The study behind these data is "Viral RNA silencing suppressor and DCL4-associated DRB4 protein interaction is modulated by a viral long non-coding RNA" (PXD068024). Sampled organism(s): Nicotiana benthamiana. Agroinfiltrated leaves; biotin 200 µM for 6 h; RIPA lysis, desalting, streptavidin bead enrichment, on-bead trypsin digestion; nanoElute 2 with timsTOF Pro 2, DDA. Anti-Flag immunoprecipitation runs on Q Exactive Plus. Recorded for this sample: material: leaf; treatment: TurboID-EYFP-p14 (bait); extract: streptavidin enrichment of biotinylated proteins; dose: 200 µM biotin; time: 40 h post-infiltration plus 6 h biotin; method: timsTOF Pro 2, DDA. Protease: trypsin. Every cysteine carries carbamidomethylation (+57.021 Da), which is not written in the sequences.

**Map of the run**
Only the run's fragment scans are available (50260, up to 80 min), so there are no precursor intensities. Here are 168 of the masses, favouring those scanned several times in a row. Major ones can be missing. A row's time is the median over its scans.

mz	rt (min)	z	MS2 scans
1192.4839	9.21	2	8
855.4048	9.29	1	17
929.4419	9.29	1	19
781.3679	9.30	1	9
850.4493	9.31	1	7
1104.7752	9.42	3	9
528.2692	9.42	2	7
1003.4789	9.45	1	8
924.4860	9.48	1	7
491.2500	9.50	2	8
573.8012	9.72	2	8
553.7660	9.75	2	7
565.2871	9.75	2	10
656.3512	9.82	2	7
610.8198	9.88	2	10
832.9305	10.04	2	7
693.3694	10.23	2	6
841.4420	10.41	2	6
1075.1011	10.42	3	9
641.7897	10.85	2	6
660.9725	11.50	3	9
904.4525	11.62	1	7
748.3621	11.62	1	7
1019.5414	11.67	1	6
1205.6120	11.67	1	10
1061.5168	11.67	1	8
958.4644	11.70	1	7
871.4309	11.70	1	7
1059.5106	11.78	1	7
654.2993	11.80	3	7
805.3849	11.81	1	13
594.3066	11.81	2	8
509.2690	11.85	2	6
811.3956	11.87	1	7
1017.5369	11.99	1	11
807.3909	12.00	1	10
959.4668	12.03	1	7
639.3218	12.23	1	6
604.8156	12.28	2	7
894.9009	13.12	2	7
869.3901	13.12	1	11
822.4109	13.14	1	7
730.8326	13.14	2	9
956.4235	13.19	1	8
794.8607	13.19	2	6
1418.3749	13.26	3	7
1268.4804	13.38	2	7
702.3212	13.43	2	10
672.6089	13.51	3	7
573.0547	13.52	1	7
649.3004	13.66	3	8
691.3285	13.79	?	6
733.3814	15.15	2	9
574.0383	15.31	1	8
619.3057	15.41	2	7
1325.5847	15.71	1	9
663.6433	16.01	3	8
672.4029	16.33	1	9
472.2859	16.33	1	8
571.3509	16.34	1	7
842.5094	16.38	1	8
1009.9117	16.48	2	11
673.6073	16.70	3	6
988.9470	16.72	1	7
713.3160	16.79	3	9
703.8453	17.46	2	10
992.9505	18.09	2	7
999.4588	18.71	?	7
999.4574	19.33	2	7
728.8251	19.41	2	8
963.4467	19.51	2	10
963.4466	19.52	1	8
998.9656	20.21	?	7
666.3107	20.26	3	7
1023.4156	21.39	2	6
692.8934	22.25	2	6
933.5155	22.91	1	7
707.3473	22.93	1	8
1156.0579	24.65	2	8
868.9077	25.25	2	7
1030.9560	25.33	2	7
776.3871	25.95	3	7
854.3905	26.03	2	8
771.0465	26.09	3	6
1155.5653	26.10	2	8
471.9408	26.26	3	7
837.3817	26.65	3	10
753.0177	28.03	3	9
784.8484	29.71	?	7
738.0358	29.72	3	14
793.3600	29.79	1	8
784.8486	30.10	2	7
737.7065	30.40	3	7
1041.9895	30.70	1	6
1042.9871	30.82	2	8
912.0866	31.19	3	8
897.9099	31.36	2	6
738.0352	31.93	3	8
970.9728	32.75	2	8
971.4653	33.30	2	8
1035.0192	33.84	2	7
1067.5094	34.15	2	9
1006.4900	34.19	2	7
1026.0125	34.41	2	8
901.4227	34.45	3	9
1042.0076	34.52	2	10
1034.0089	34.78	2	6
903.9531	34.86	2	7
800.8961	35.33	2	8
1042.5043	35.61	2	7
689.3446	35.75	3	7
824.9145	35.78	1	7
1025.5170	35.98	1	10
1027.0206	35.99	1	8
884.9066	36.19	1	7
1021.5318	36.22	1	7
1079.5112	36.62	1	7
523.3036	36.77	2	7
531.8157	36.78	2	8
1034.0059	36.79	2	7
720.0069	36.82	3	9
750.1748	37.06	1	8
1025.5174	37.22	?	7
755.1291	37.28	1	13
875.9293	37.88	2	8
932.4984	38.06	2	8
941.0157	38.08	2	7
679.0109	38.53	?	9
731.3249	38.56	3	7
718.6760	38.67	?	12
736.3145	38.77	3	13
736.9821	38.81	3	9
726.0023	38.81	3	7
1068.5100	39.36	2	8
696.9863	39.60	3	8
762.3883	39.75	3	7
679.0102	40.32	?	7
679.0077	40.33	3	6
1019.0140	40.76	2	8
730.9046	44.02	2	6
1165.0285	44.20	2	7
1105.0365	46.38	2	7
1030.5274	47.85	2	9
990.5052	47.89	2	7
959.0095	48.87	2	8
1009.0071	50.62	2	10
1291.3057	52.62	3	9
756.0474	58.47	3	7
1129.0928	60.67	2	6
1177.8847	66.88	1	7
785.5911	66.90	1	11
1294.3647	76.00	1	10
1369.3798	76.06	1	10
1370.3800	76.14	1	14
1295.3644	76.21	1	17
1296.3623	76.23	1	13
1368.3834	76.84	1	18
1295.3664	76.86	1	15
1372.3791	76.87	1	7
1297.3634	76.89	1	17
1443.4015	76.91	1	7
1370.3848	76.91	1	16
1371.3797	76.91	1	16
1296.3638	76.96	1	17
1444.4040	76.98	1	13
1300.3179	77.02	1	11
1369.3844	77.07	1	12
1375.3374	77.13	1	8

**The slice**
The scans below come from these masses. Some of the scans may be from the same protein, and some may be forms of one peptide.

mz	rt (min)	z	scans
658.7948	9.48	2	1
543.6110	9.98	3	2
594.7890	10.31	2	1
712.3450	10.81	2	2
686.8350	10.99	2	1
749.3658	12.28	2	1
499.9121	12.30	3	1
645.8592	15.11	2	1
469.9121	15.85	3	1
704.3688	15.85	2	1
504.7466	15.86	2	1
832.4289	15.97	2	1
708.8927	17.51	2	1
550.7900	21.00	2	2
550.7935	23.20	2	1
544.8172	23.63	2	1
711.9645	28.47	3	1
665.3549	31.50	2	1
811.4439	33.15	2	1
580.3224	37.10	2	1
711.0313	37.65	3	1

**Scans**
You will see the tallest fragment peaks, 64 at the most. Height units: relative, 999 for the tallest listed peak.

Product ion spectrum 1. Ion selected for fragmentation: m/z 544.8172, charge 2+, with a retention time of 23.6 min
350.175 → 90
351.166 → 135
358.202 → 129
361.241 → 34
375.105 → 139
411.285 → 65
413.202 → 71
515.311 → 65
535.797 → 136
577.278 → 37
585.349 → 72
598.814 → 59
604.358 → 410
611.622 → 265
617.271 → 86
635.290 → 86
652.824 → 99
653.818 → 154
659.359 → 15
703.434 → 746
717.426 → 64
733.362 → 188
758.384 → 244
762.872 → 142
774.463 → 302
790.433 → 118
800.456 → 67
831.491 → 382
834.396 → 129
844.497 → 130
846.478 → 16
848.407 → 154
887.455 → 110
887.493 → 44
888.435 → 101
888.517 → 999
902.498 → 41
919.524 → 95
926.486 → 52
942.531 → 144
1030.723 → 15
Hits:
1. SLGGAVGSVLTK	firm
Peak assignments: y3 (361.241), y6 (604.358), y7 (703.434), y8 (774.463), y9 (831.491), y10 (888.517), b11 (942.531)

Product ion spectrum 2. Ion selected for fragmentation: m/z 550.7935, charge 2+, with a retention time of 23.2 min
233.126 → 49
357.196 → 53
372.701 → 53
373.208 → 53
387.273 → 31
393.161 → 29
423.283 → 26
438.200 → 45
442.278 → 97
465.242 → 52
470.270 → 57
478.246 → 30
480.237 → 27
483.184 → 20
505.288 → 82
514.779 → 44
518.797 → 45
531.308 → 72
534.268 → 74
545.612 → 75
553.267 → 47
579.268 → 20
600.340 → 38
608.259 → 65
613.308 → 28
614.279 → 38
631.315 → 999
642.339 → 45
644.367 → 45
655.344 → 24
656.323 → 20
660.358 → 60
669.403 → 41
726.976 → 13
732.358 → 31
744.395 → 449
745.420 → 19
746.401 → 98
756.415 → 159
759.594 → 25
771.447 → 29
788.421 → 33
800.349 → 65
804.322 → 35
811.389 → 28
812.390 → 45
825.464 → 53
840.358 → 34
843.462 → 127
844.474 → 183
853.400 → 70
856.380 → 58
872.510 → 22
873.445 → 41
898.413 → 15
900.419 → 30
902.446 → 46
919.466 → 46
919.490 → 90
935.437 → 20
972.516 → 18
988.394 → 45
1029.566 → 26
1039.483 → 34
Hits:
1. AWVLPGQSSR	firm
Peak assignments: b3 (357.196), y7²⁺ (372.701), a4 (442.278), b4 (470.270), y5 (534.268), y6-H2O (613.308), y6-NH3 (614.279), y6 (631.315), y7 (744.395), y8-H2O (825.464), y8 (843.462), y9 (1029.566)

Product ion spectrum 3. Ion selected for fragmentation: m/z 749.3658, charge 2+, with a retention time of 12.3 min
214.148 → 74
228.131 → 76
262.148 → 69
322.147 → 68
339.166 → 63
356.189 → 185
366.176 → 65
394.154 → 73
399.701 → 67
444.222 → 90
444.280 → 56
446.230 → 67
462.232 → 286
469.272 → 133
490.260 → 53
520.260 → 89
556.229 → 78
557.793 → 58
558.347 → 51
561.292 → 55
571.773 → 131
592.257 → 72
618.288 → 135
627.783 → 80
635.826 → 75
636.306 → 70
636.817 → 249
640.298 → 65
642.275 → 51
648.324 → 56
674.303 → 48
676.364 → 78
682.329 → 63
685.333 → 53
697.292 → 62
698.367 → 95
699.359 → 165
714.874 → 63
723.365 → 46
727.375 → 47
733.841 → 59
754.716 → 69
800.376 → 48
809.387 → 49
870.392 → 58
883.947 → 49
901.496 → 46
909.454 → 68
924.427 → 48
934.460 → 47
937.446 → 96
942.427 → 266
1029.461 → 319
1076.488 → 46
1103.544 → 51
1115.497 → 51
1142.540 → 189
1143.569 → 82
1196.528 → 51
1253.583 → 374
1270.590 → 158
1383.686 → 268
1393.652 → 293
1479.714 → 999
Hits:
1. NLQLSDEHVEASR	firm
Peak assignments: b2 (228.131), y2 (262.148), b3-NH3 (339.166), b3 (356.189), int(EHV) (366.176), y4-H2O (444.222), y4 (462.232), b4 (469.272), y5 (561.292), y10²⁺ (571.773), y6 (698.367), b7 (800.376), y7-H2O (809.387), y8-H2O (924.427), b8 (937.446), y8 (942.427), y9 (1029.461), y10 (1142.540), y11-NH3 (1253.583), y11 (1270.590), y12 (1383.686)

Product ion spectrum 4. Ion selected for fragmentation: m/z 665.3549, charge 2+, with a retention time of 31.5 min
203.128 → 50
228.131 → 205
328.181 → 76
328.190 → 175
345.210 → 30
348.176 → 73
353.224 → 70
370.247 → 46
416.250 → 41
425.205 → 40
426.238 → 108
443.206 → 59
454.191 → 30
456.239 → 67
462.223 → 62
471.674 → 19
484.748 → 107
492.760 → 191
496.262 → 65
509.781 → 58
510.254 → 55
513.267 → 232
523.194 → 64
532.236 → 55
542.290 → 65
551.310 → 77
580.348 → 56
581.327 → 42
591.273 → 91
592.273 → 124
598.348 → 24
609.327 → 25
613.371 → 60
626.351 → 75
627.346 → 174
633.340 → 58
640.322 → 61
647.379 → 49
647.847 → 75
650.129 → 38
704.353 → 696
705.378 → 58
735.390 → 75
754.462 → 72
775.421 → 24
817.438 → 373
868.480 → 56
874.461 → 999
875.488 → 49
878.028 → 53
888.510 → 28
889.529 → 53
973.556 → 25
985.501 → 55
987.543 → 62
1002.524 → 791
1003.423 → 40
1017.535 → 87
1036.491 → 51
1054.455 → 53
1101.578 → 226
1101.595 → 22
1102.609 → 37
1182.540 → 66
Hits:
1. DLVQGIIEGETR	firm
Peak assignments: b3 (328.190), b4 (456.239), y4 (462.223), y9-H2O²⁺ (492.760), b5 (513.267), y10-H2O²⁺ (542.290), y5 (591.273), b6-NH3 (609.327), b6 (626.351), y6 (704.353), y7 (817.438), b8 (868.480), y8 (874.461), y9-NH3 (985.501), y9 (1002.524), y10 (1101.595)

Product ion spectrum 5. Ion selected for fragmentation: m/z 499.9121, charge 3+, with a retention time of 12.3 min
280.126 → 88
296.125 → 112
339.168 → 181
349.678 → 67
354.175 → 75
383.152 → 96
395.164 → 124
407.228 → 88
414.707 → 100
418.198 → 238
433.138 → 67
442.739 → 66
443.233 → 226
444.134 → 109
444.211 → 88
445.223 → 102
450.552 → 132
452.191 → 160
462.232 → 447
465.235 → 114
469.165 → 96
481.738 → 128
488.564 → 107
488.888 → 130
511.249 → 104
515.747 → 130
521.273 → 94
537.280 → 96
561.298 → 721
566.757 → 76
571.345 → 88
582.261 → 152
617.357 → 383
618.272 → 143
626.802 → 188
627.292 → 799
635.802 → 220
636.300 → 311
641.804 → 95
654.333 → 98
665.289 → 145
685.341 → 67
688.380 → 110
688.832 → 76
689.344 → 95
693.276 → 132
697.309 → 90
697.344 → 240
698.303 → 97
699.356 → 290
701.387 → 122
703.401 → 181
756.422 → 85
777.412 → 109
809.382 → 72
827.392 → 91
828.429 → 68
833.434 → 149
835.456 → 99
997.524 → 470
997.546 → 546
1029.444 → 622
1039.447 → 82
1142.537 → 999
Same neutral mass as scan 3, at another charge and at about the same time. Shared peaks include scan 3's y4, y5, y9 and y10.
Hits:
1. NLQLSDEHVEASR	firm
Peak assignments: b3-NH3 (339.168), y6²⁺ (349.678), y4-H2O (444.211), y4 (462.232), int(SDEH) (469.165), y5 (561.298), y11-H2O²⁺ (626.802), y11-NH3²⁺ (627.292), y11²⁺ (635.802), y11²⁺ isotope (636.300), y7-H2O (809.382), y7 (827.392), y9 (1029.444), y10 (1142.537)

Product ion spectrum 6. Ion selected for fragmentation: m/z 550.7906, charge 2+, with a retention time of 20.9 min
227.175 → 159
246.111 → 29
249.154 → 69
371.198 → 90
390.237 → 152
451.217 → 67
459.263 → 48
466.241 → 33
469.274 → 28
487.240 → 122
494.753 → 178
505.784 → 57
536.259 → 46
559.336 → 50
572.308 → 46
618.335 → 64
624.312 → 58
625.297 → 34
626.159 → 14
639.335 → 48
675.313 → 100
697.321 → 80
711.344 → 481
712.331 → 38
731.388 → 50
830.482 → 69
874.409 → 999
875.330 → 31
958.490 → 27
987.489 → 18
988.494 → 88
Hits:
1. LIYSSAFSGR	firm
Peak assignments: b2 (227.175), int(SSA) (246.111), b3 (390.237), int(IYSS) (451.217), b4-H2O (459.263), y4 (466.241), y6 (624.312), y7 (711.344), y8 (874.409), y9 (987.489)

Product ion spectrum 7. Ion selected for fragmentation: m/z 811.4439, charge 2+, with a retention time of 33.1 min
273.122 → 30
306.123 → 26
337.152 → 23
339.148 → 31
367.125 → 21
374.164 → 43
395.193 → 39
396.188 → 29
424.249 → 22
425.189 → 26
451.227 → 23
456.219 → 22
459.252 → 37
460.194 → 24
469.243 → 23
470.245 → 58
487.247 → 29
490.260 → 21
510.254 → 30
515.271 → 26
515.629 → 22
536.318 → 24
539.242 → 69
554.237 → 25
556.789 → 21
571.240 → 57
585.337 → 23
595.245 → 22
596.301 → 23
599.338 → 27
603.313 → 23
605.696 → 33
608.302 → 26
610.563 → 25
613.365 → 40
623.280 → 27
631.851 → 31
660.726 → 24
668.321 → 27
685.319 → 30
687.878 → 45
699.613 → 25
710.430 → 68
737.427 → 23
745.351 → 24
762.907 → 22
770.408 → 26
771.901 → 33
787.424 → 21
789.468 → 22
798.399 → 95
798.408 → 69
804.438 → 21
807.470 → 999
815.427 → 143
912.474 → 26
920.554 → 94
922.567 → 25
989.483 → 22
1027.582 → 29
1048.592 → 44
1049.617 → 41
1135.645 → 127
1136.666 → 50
Hits:
1. TTGNLSQLPPLEVPR	good
Peak assignments: b4 (374.164), a5 (459.252), b5-H2O (469.243), b5 (487.247), y5 (613.365), b7-NH3 (685.319), a8 (787.424), y7-H2O (789.468), b8-NH3 (798.399), y7 (807.470), b8 (815.427), b9 (912.474), y8 (920.554), y10 (1135.645)

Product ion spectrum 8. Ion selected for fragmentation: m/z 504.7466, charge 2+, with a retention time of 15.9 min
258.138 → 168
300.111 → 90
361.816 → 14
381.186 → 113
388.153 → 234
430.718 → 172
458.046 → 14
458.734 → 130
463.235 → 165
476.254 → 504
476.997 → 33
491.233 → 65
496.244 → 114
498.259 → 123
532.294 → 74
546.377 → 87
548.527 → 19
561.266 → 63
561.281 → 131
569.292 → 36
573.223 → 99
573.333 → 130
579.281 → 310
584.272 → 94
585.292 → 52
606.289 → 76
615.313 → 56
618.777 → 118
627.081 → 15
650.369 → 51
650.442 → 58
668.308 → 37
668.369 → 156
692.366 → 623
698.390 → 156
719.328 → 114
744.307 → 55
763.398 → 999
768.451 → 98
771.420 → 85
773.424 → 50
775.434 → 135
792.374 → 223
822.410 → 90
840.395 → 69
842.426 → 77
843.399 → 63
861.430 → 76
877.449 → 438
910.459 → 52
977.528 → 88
Hits:
1. MNALAMTEK	fair
Peak assignments: y8-NH3²⁺ (430.718), y5-H2O (561.266), y5 (579.281), y6 (692.366), y7 (763.398), y8 (877.449)

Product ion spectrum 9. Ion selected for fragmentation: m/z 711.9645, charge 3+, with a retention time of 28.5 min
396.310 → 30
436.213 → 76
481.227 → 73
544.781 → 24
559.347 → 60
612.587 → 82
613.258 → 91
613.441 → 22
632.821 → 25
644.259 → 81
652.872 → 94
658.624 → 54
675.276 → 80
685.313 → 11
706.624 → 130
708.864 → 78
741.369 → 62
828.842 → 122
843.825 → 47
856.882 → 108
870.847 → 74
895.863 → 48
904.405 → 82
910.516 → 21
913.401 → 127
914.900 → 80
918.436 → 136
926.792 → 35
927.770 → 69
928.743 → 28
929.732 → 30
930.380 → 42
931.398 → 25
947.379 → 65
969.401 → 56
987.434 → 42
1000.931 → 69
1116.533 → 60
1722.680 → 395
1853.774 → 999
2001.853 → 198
Hits:
1. KEEPKEESDDDM(+15.99)GFSLFD	good
Peak assignments: y4 (481.227), y6 (685.313), b6 (741.369), b15²⁺ (870.847), y8 (947.379), b17²⁺ (1000.931), b15-H2O (1722.680), b16 (1853.774)

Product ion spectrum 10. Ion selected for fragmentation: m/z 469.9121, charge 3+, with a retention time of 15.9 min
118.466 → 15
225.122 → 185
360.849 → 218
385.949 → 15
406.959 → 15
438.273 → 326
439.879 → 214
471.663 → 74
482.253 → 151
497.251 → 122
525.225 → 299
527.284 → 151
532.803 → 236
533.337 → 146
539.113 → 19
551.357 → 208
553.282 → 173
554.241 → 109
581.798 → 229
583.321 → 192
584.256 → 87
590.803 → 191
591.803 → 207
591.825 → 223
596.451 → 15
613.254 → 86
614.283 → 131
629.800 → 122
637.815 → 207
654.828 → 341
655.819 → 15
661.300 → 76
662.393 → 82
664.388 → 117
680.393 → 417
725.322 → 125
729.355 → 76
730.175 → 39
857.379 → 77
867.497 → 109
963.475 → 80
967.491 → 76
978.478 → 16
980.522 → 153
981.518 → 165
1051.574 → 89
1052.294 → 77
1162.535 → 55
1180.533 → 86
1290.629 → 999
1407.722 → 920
Hits:
1. VQEANWELYKK	firm
Peak assignments: y3 (438.273), y7-NH3²⁺ (482.253), b5-NH3 (525.225), y4 (551.357), y9-H2O²⁺ (581.798), y9²⁺ (590.803), y10²⁺ (654.828), y5-H2O (662.393), y5 (680.393), b7 (857.379), y7 (980.522), y7 isotope (981.518), y8 (1051.574), y10-H2O (1290.629), p (1407.722)

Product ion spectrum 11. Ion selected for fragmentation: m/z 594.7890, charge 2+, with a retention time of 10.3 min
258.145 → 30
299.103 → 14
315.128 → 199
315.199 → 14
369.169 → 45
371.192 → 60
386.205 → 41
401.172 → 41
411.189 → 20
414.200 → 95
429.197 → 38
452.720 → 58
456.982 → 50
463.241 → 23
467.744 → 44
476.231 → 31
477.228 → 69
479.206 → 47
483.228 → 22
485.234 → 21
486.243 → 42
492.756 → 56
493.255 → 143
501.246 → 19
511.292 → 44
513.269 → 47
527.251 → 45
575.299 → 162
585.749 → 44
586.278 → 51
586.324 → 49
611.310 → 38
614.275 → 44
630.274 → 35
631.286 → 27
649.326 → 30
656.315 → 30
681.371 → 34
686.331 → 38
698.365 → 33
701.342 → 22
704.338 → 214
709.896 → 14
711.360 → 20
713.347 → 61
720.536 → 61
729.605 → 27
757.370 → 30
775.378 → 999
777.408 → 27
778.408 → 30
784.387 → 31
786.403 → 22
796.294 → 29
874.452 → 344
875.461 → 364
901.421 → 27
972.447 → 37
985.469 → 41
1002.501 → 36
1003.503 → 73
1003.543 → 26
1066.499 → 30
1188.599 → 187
Hits:
1. DAQVAEVEAEK	firm
Peak assignments: y2-H2O (258.145), b3 (315.128), b4 (414.200), int(AEVE) (429.197), y4 (476.231), b5 (485.234), y9-H2O²⁺ (492.756), y5 (575.299), p-NH3²⁺ (586.278), b6 (614.275), y6-H2O (686.331), y6 (704.338), b7 (713.347), y7-H2O (757.370), y7 (775.378), y8 (874.452), y8 isotope (875.461), y9-NH3 (985.469), y9 (1002.501)

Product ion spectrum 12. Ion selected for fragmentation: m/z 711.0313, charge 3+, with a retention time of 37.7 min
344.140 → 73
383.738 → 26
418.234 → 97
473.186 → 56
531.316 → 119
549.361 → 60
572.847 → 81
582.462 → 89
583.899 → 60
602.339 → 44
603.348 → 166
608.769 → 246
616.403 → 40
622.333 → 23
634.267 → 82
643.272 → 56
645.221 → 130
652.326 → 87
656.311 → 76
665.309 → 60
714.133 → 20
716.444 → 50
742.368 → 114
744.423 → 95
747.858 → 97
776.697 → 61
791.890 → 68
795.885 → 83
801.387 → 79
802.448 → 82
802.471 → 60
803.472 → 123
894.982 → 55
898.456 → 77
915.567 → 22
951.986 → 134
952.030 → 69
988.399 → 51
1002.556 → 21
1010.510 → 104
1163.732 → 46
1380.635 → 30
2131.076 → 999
Hits:
1. LDDEGDNIDKTLSLALVDGK	good
Peak assignments: b3 (344.140), y4 (418.234), b4 (473.186), y5 (531.316), y11²⁺ (572.847), y6 (602.339), b11²⁺ (608.769), b12-H2O²⁺ (656.311), b12²⁺ (665.309), b15-H2O²⁺ (791.890), y8 (802.471), b17-NH3²⁺ (898.456), y9 (915.567), y18²⁺ (951.986), p (2131.076)

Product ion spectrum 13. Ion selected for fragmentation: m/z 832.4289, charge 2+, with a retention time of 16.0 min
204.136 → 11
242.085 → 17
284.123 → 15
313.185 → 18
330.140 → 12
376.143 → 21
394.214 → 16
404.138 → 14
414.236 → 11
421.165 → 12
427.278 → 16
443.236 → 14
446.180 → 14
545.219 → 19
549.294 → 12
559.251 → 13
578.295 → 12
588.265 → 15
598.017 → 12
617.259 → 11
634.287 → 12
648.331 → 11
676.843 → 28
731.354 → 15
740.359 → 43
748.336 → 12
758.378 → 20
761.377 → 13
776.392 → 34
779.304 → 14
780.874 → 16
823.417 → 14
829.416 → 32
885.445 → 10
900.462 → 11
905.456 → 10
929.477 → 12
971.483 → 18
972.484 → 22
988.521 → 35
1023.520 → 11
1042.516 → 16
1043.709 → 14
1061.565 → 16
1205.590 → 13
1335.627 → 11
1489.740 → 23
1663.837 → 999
Hits:
1. LAQEYAAAASEDLRR	good
Peak assignments: b3 (313.185), y3-NH3 (427.278), b5-NH3 (588.265), y13-H2O²⁺ (731.354), y13²⁺ (740.359), y6-NH3 (758.378), p-H2O²⁺ (823.417), y7-NH3 (829.416), y8-NH3 (900.462), y9-NH3 (971.483), y9 (988.521), y10-NH3 (1042.516), y11-NH3 (1205.590), b14 (1489.740), p (1663.837)

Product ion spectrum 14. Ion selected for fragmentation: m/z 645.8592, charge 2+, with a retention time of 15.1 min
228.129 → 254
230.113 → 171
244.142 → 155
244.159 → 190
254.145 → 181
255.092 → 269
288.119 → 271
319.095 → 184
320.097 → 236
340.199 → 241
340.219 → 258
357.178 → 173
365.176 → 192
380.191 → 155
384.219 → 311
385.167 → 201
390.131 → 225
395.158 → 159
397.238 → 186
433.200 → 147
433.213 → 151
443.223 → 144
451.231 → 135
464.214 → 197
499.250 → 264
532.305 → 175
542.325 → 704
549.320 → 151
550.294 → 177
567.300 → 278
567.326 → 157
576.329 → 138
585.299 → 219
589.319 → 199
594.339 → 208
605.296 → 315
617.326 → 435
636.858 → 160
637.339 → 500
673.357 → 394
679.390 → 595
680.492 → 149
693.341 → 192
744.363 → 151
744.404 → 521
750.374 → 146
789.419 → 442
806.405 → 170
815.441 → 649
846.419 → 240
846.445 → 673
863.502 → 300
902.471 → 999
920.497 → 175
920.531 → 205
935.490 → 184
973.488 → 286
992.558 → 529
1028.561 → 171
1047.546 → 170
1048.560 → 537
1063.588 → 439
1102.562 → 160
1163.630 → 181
Hits:
1. INAEAIHGLQPK	firm
Peak assignments: y6²⁺ (340.199), int(EAIH) (451.231), b5 (499.250), y10²⁺ (532.305), y5 (542.325), y11²⁺ (589.319), p-H2O²⁺ (636.858), p-NH3²⁺ (637.339), y6 (679.390), b8 (806.405), y8 (863.502), b9-NH3 (902.471), y9 (992.558), b10 (1047.546), y10 (1063.588)

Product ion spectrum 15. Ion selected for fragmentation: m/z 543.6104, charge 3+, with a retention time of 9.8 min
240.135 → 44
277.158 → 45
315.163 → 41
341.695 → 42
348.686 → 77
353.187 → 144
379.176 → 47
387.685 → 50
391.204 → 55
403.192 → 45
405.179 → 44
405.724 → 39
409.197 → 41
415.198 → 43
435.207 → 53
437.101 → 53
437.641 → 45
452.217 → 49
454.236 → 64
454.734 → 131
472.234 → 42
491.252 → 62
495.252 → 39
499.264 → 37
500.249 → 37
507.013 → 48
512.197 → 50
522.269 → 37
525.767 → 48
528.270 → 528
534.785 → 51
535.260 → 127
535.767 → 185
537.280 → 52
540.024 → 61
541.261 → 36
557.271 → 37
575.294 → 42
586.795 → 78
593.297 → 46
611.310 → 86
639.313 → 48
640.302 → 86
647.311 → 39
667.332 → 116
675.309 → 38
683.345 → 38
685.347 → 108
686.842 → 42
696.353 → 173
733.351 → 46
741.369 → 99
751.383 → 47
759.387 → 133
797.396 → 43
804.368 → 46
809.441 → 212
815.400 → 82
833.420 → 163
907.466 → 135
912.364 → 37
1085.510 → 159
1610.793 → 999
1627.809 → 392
Hits:
1. QKEAEAYLYEKEK	good
Peak assignments: b2-NH3 (240.135), y5²⁺ (348.686), y8²⁺ (522.269), y9²⁺ (586.795), b6-H2O (639.313), b6-NH3 (640.302), y11²⁺ (686.842), y5 (696.353), b12-NH3²⁺ (733.351), y6 (809.441)

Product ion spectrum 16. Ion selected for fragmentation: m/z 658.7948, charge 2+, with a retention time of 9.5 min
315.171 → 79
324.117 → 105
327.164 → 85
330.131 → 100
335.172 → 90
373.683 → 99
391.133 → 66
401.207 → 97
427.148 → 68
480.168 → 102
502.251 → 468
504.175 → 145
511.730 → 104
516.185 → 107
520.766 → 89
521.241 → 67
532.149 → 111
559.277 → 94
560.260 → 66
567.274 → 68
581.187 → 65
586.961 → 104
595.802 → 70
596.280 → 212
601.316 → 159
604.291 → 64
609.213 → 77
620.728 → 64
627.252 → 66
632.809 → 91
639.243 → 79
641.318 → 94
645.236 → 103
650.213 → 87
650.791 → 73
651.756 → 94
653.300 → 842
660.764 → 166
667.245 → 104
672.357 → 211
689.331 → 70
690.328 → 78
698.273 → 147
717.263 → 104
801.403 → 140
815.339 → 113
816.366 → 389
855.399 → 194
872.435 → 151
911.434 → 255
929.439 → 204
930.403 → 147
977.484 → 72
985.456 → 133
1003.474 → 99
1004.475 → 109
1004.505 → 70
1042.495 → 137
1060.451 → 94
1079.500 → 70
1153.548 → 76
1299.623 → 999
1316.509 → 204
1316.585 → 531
Hits:
1. EGEEAEAVPEEK	good
Peak assignments: int(EEA) (330.131), y7²⁺ (401.207), b4-H2O (427.148), y4 (502.251), b5 (516.185), y5 (601.316), b6 (645.236), y6 (672.357), b7-H2O (698.273), y7 (801.403), b8 (815.339), y8-NH3 (855.399), y8 (872.435), p (1316.585)

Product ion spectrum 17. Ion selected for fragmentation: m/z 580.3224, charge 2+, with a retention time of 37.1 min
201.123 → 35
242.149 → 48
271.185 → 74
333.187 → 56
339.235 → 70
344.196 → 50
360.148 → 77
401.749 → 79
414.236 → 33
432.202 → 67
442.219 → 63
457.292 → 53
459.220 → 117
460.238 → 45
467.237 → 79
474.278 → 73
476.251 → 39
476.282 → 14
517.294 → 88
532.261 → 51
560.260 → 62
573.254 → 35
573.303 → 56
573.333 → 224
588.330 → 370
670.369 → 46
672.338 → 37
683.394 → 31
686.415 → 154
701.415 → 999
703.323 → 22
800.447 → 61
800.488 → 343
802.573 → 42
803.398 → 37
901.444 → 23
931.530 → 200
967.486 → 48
Hits:
1. DLMVIAGEALK	firm
Peak assignments: a2 (201.123), int(IAG) (242.149), int(LMV) (344.196), b4 (459.220), y5 (517.294), y6 (588.330), y7-H2O (683.394), y7 (701.415), y8 (800.488), y9 (931.530)

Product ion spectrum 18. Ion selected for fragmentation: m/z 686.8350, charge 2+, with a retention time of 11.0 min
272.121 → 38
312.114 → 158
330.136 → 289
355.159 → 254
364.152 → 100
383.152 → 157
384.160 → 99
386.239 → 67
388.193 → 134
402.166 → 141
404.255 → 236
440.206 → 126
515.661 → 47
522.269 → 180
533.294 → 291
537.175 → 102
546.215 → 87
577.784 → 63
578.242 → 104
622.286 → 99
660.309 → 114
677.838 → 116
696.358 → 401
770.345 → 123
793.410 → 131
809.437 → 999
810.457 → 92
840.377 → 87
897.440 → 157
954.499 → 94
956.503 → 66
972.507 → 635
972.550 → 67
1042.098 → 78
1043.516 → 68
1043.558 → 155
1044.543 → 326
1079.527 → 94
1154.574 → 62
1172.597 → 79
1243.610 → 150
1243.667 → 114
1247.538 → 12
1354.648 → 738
Against scan 15, this peptide measures about 256.15 Da lighter. The peaks in common include scan 15's y5, y6 and y8²⁺.
Hits:
1. EAEAYLYEKEK	firm
Peak assignments: b3-H2O (312.114), b3 (330.136), int(EAY) (364.152), b4-H2O (383.152), y3-H2O (386.239), y3 (404.255), y8²⁺ (522.269), y4 (533.294), b5-H2O (546.215), y9-H2O²⁺ (577.784), p-H2O²⁺ (677.838), y5 (696.358), y6 (809.437), b7 (840.377), y7-H2O (954.499), y7 (972.507), y8 (1043.558), y9-H2O (1154.574), y9 (1172.597), y10 (1243.610)

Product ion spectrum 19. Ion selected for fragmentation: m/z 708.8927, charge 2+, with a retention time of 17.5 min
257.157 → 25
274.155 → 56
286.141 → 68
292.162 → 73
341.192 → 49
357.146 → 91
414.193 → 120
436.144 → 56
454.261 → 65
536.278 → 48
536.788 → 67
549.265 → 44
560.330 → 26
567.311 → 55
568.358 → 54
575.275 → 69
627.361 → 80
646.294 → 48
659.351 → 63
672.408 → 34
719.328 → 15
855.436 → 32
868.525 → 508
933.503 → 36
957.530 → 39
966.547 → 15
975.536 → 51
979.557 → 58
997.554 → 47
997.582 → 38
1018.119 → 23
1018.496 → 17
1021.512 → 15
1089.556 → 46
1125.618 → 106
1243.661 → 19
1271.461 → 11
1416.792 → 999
Hits:
1. YKQEPVLVVADR	firm
Peak assignments: b2-H2O (274.155), b2 (292.162), b4 (549.265), y11²⁺ (627.361), y6 (672.408), y8 (868.525), b8 (957.530), y9-H2O (979.557), y9 (997.554), y10 (1125.618)

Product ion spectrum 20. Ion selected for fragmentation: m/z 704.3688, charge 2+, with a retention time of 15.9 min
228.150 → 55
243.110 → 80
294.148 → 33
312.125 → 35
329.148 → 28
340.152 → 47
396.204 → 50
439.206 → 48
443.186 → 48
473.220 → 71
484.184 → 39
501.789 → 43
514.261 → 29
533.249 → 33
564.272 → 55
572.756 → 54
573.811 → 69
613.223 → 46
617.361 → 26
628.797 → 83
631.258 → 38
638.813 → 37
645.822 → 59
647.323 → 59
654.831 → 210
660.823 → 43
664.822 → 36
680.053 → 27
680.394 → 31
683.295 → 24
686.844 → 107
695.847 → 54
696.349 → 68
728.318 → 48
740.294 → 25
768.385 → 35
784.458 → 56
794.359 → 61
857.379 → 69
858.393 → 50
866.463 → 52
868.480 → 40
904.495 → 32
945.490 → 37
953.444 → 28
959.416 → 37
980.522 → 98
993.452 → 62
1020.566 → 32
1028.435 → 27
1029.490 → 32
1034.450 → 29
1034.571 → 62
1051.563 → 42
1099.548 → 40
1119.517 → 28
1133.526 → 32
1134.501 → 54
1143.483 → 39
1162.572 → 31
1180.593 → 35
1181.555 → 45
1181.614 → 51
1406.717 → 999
Same neutral mass as scan 10, in a different charge state and at about the same time. The peaks in common include that scan's b7, y5, y7, y8 and y10²⁺.
Hits:
1. VQEANWELYKK	firm
Peak assignments: b3-NH3 (340.152), y10-H2O²⁺ (645.822), y10²⁺ (654.831), y5 (680.394), p-NH3²⁺ (695.847), p-NH3²⁺ isotope (696.349), b7 (857.379), y6 (866.463), b8-NH3 (953.444), y7 (980.522), y8 (1051.563), b9 (1133.526), y9-H2O (1162.572), y9 (1180.593)

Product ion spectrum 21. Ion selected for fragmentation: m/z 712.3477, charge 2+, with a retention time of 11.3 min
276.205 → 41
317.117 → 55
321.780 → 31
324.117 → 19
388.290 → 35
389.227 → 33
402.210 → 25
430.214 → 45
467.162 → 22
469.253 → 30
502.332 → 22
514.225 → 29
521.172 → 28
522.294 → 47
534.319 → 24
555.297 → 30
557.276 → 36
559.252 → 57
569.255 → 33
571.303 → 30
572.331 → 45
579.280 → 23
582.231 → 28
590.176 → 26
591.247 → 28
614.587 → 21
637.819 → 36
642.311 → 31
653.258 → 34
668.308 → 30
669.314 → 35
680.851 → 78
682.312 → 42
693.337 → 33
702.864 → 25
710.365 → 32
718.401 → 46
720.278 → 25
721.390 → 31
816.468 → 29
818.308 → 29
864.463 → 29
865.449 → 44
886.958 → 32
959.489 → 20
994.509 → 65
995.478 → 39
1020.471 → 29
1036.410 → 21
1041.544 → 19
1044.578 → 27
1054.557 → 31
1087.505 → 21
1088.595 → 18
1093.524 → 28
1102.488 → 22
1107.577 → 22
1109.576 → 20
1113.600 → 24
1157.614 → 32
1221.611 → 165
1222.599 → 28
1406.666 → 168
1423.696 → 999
Hits:
1. AMNLEM(+15.99)ESNLKK	firm
Peak assignments: y3 (388.290), b4 (430.214), y4 (502.332), b5 (559.252), y5-NH3 (572.331), y11-NH3²⁺ (668.308), y6 (718.401), b7-NH3 (818.308), y7 (865.449), b9 (1036.410), y9 (1107.577), y10-CH4SO (1157.614), y10 (1221.611), p (1423.696)

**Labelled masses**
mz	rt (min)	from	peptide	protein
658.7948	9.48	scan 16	EGEEAEAVPEEK	40S ribosomal protein S8 (A0A1U7VZ83)
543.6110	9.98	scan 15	QKEAEAYLYEKEK	Flotillin-like (A0A1S4AA23)
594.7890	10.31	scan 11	DAQVAEVEAEK	Flotillin-like (A0A1S4AA23)
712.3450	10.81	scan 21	AMNLEM(+15.99)ESNLKK	atpB
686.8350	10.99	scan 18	EAEAYLYEKEK	Flotillin-like (A0A1S4AA23)
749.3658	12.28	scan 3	NLQLSDEHVEASR	3-ketoacyl-CoA synthase (A0A1U7XCJ2)
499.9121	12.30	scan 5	NLQLSDEHVEASR	3-ketoacyl-CoA synthase (A0A1U7XCJ2)
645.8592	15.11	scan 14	INAEAIHGLQPK	Flotillin-like (A0A1S4AA23)
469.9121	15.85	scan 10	VQEANWELYKK	Flotillin-like (A0A1S4AA23)
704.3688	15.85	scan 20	VQEANWELYKK	Flotillin-like (A0A1S4AA23)
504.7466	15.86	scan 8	MNALAMTEK (uncertain)	Flotillin-like (A0A1S4AA23), if the peptide is right
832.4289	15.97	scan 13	LAQEYAAAASEDLRR	Rubisco accumulation factor 2, chloroplastic-like (A0A1U7VEY2)
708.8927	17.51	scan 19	YKQEPVLVVADR	Rubisco accumulation factor 2, chloroplastic-like (A0A1U7VEY2)
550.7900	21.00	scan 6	LIYSSAFSGR	HBP1
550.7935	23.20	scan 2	AWVLPGQSSR	Flotillin-like (A0A1S4AA23)
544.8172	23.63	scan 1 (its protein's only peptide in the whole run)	SLGGAVGSVLTK	Protein bem46 (A0A1U7XCY0) (rests on one peptide)
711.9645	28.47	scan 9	KEEPKEESDDDM(+15.99)GFSLFD	60S acidic ribosomal protein P1-like (A0A1U7WFP4)
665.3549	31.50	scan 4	DLVQGIIEGETR	Flotillin-like (A0A1S4AA23)
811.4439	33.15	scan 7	TTGNLSQLPPLEVPR	HBP1
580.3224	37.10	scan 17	DLMVIAGEALK	3-ketoacyl-CoA synthase (A0A1U7XCJ2)
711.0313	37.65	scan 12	LDDEGDNIDKTLSLALVDGK	a variant or close relative of Protein ROOT HAIR DEFECTIVE 3 homolog (A0A1U7W4M5)

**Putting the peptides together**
- Scans 2, 4, 10, 11, 14, 15, 18 and 20: 7 peptides of Flotillin-like (LOC107795371, A0A1S4AA23, Nicotiana tabacum). These scans cover residues 27-36, 96-107, 259-269, 310-333 and 409-420 of its 478 residues. Scan 8 may belong here too.
- Scans 3, 5 and 17: 2 peptides of 3-ketoacyl-CoA synthase (LOC104233049, A0A1U7XCJ2, Nicotiana sylvestris). These scans cover residues 331-341 and 404-416 of its 496 residues.
- Scans 6 and 7: 2 peptides of Harpin binding protein 1 (HBP1, E0X584, Nicotiana benthamiana). These scans cover residues 133-142 and 221-235 of its 272 residues.
- Scans 13 and 19: 2 peptides of Rubisco accumulation factor 2, chloroplastic-like (LOC104216542, A0A1U7VEY2, Nicotiana sylvestris). These scans cover residues 228-242 and 373-384 of its 451 residues.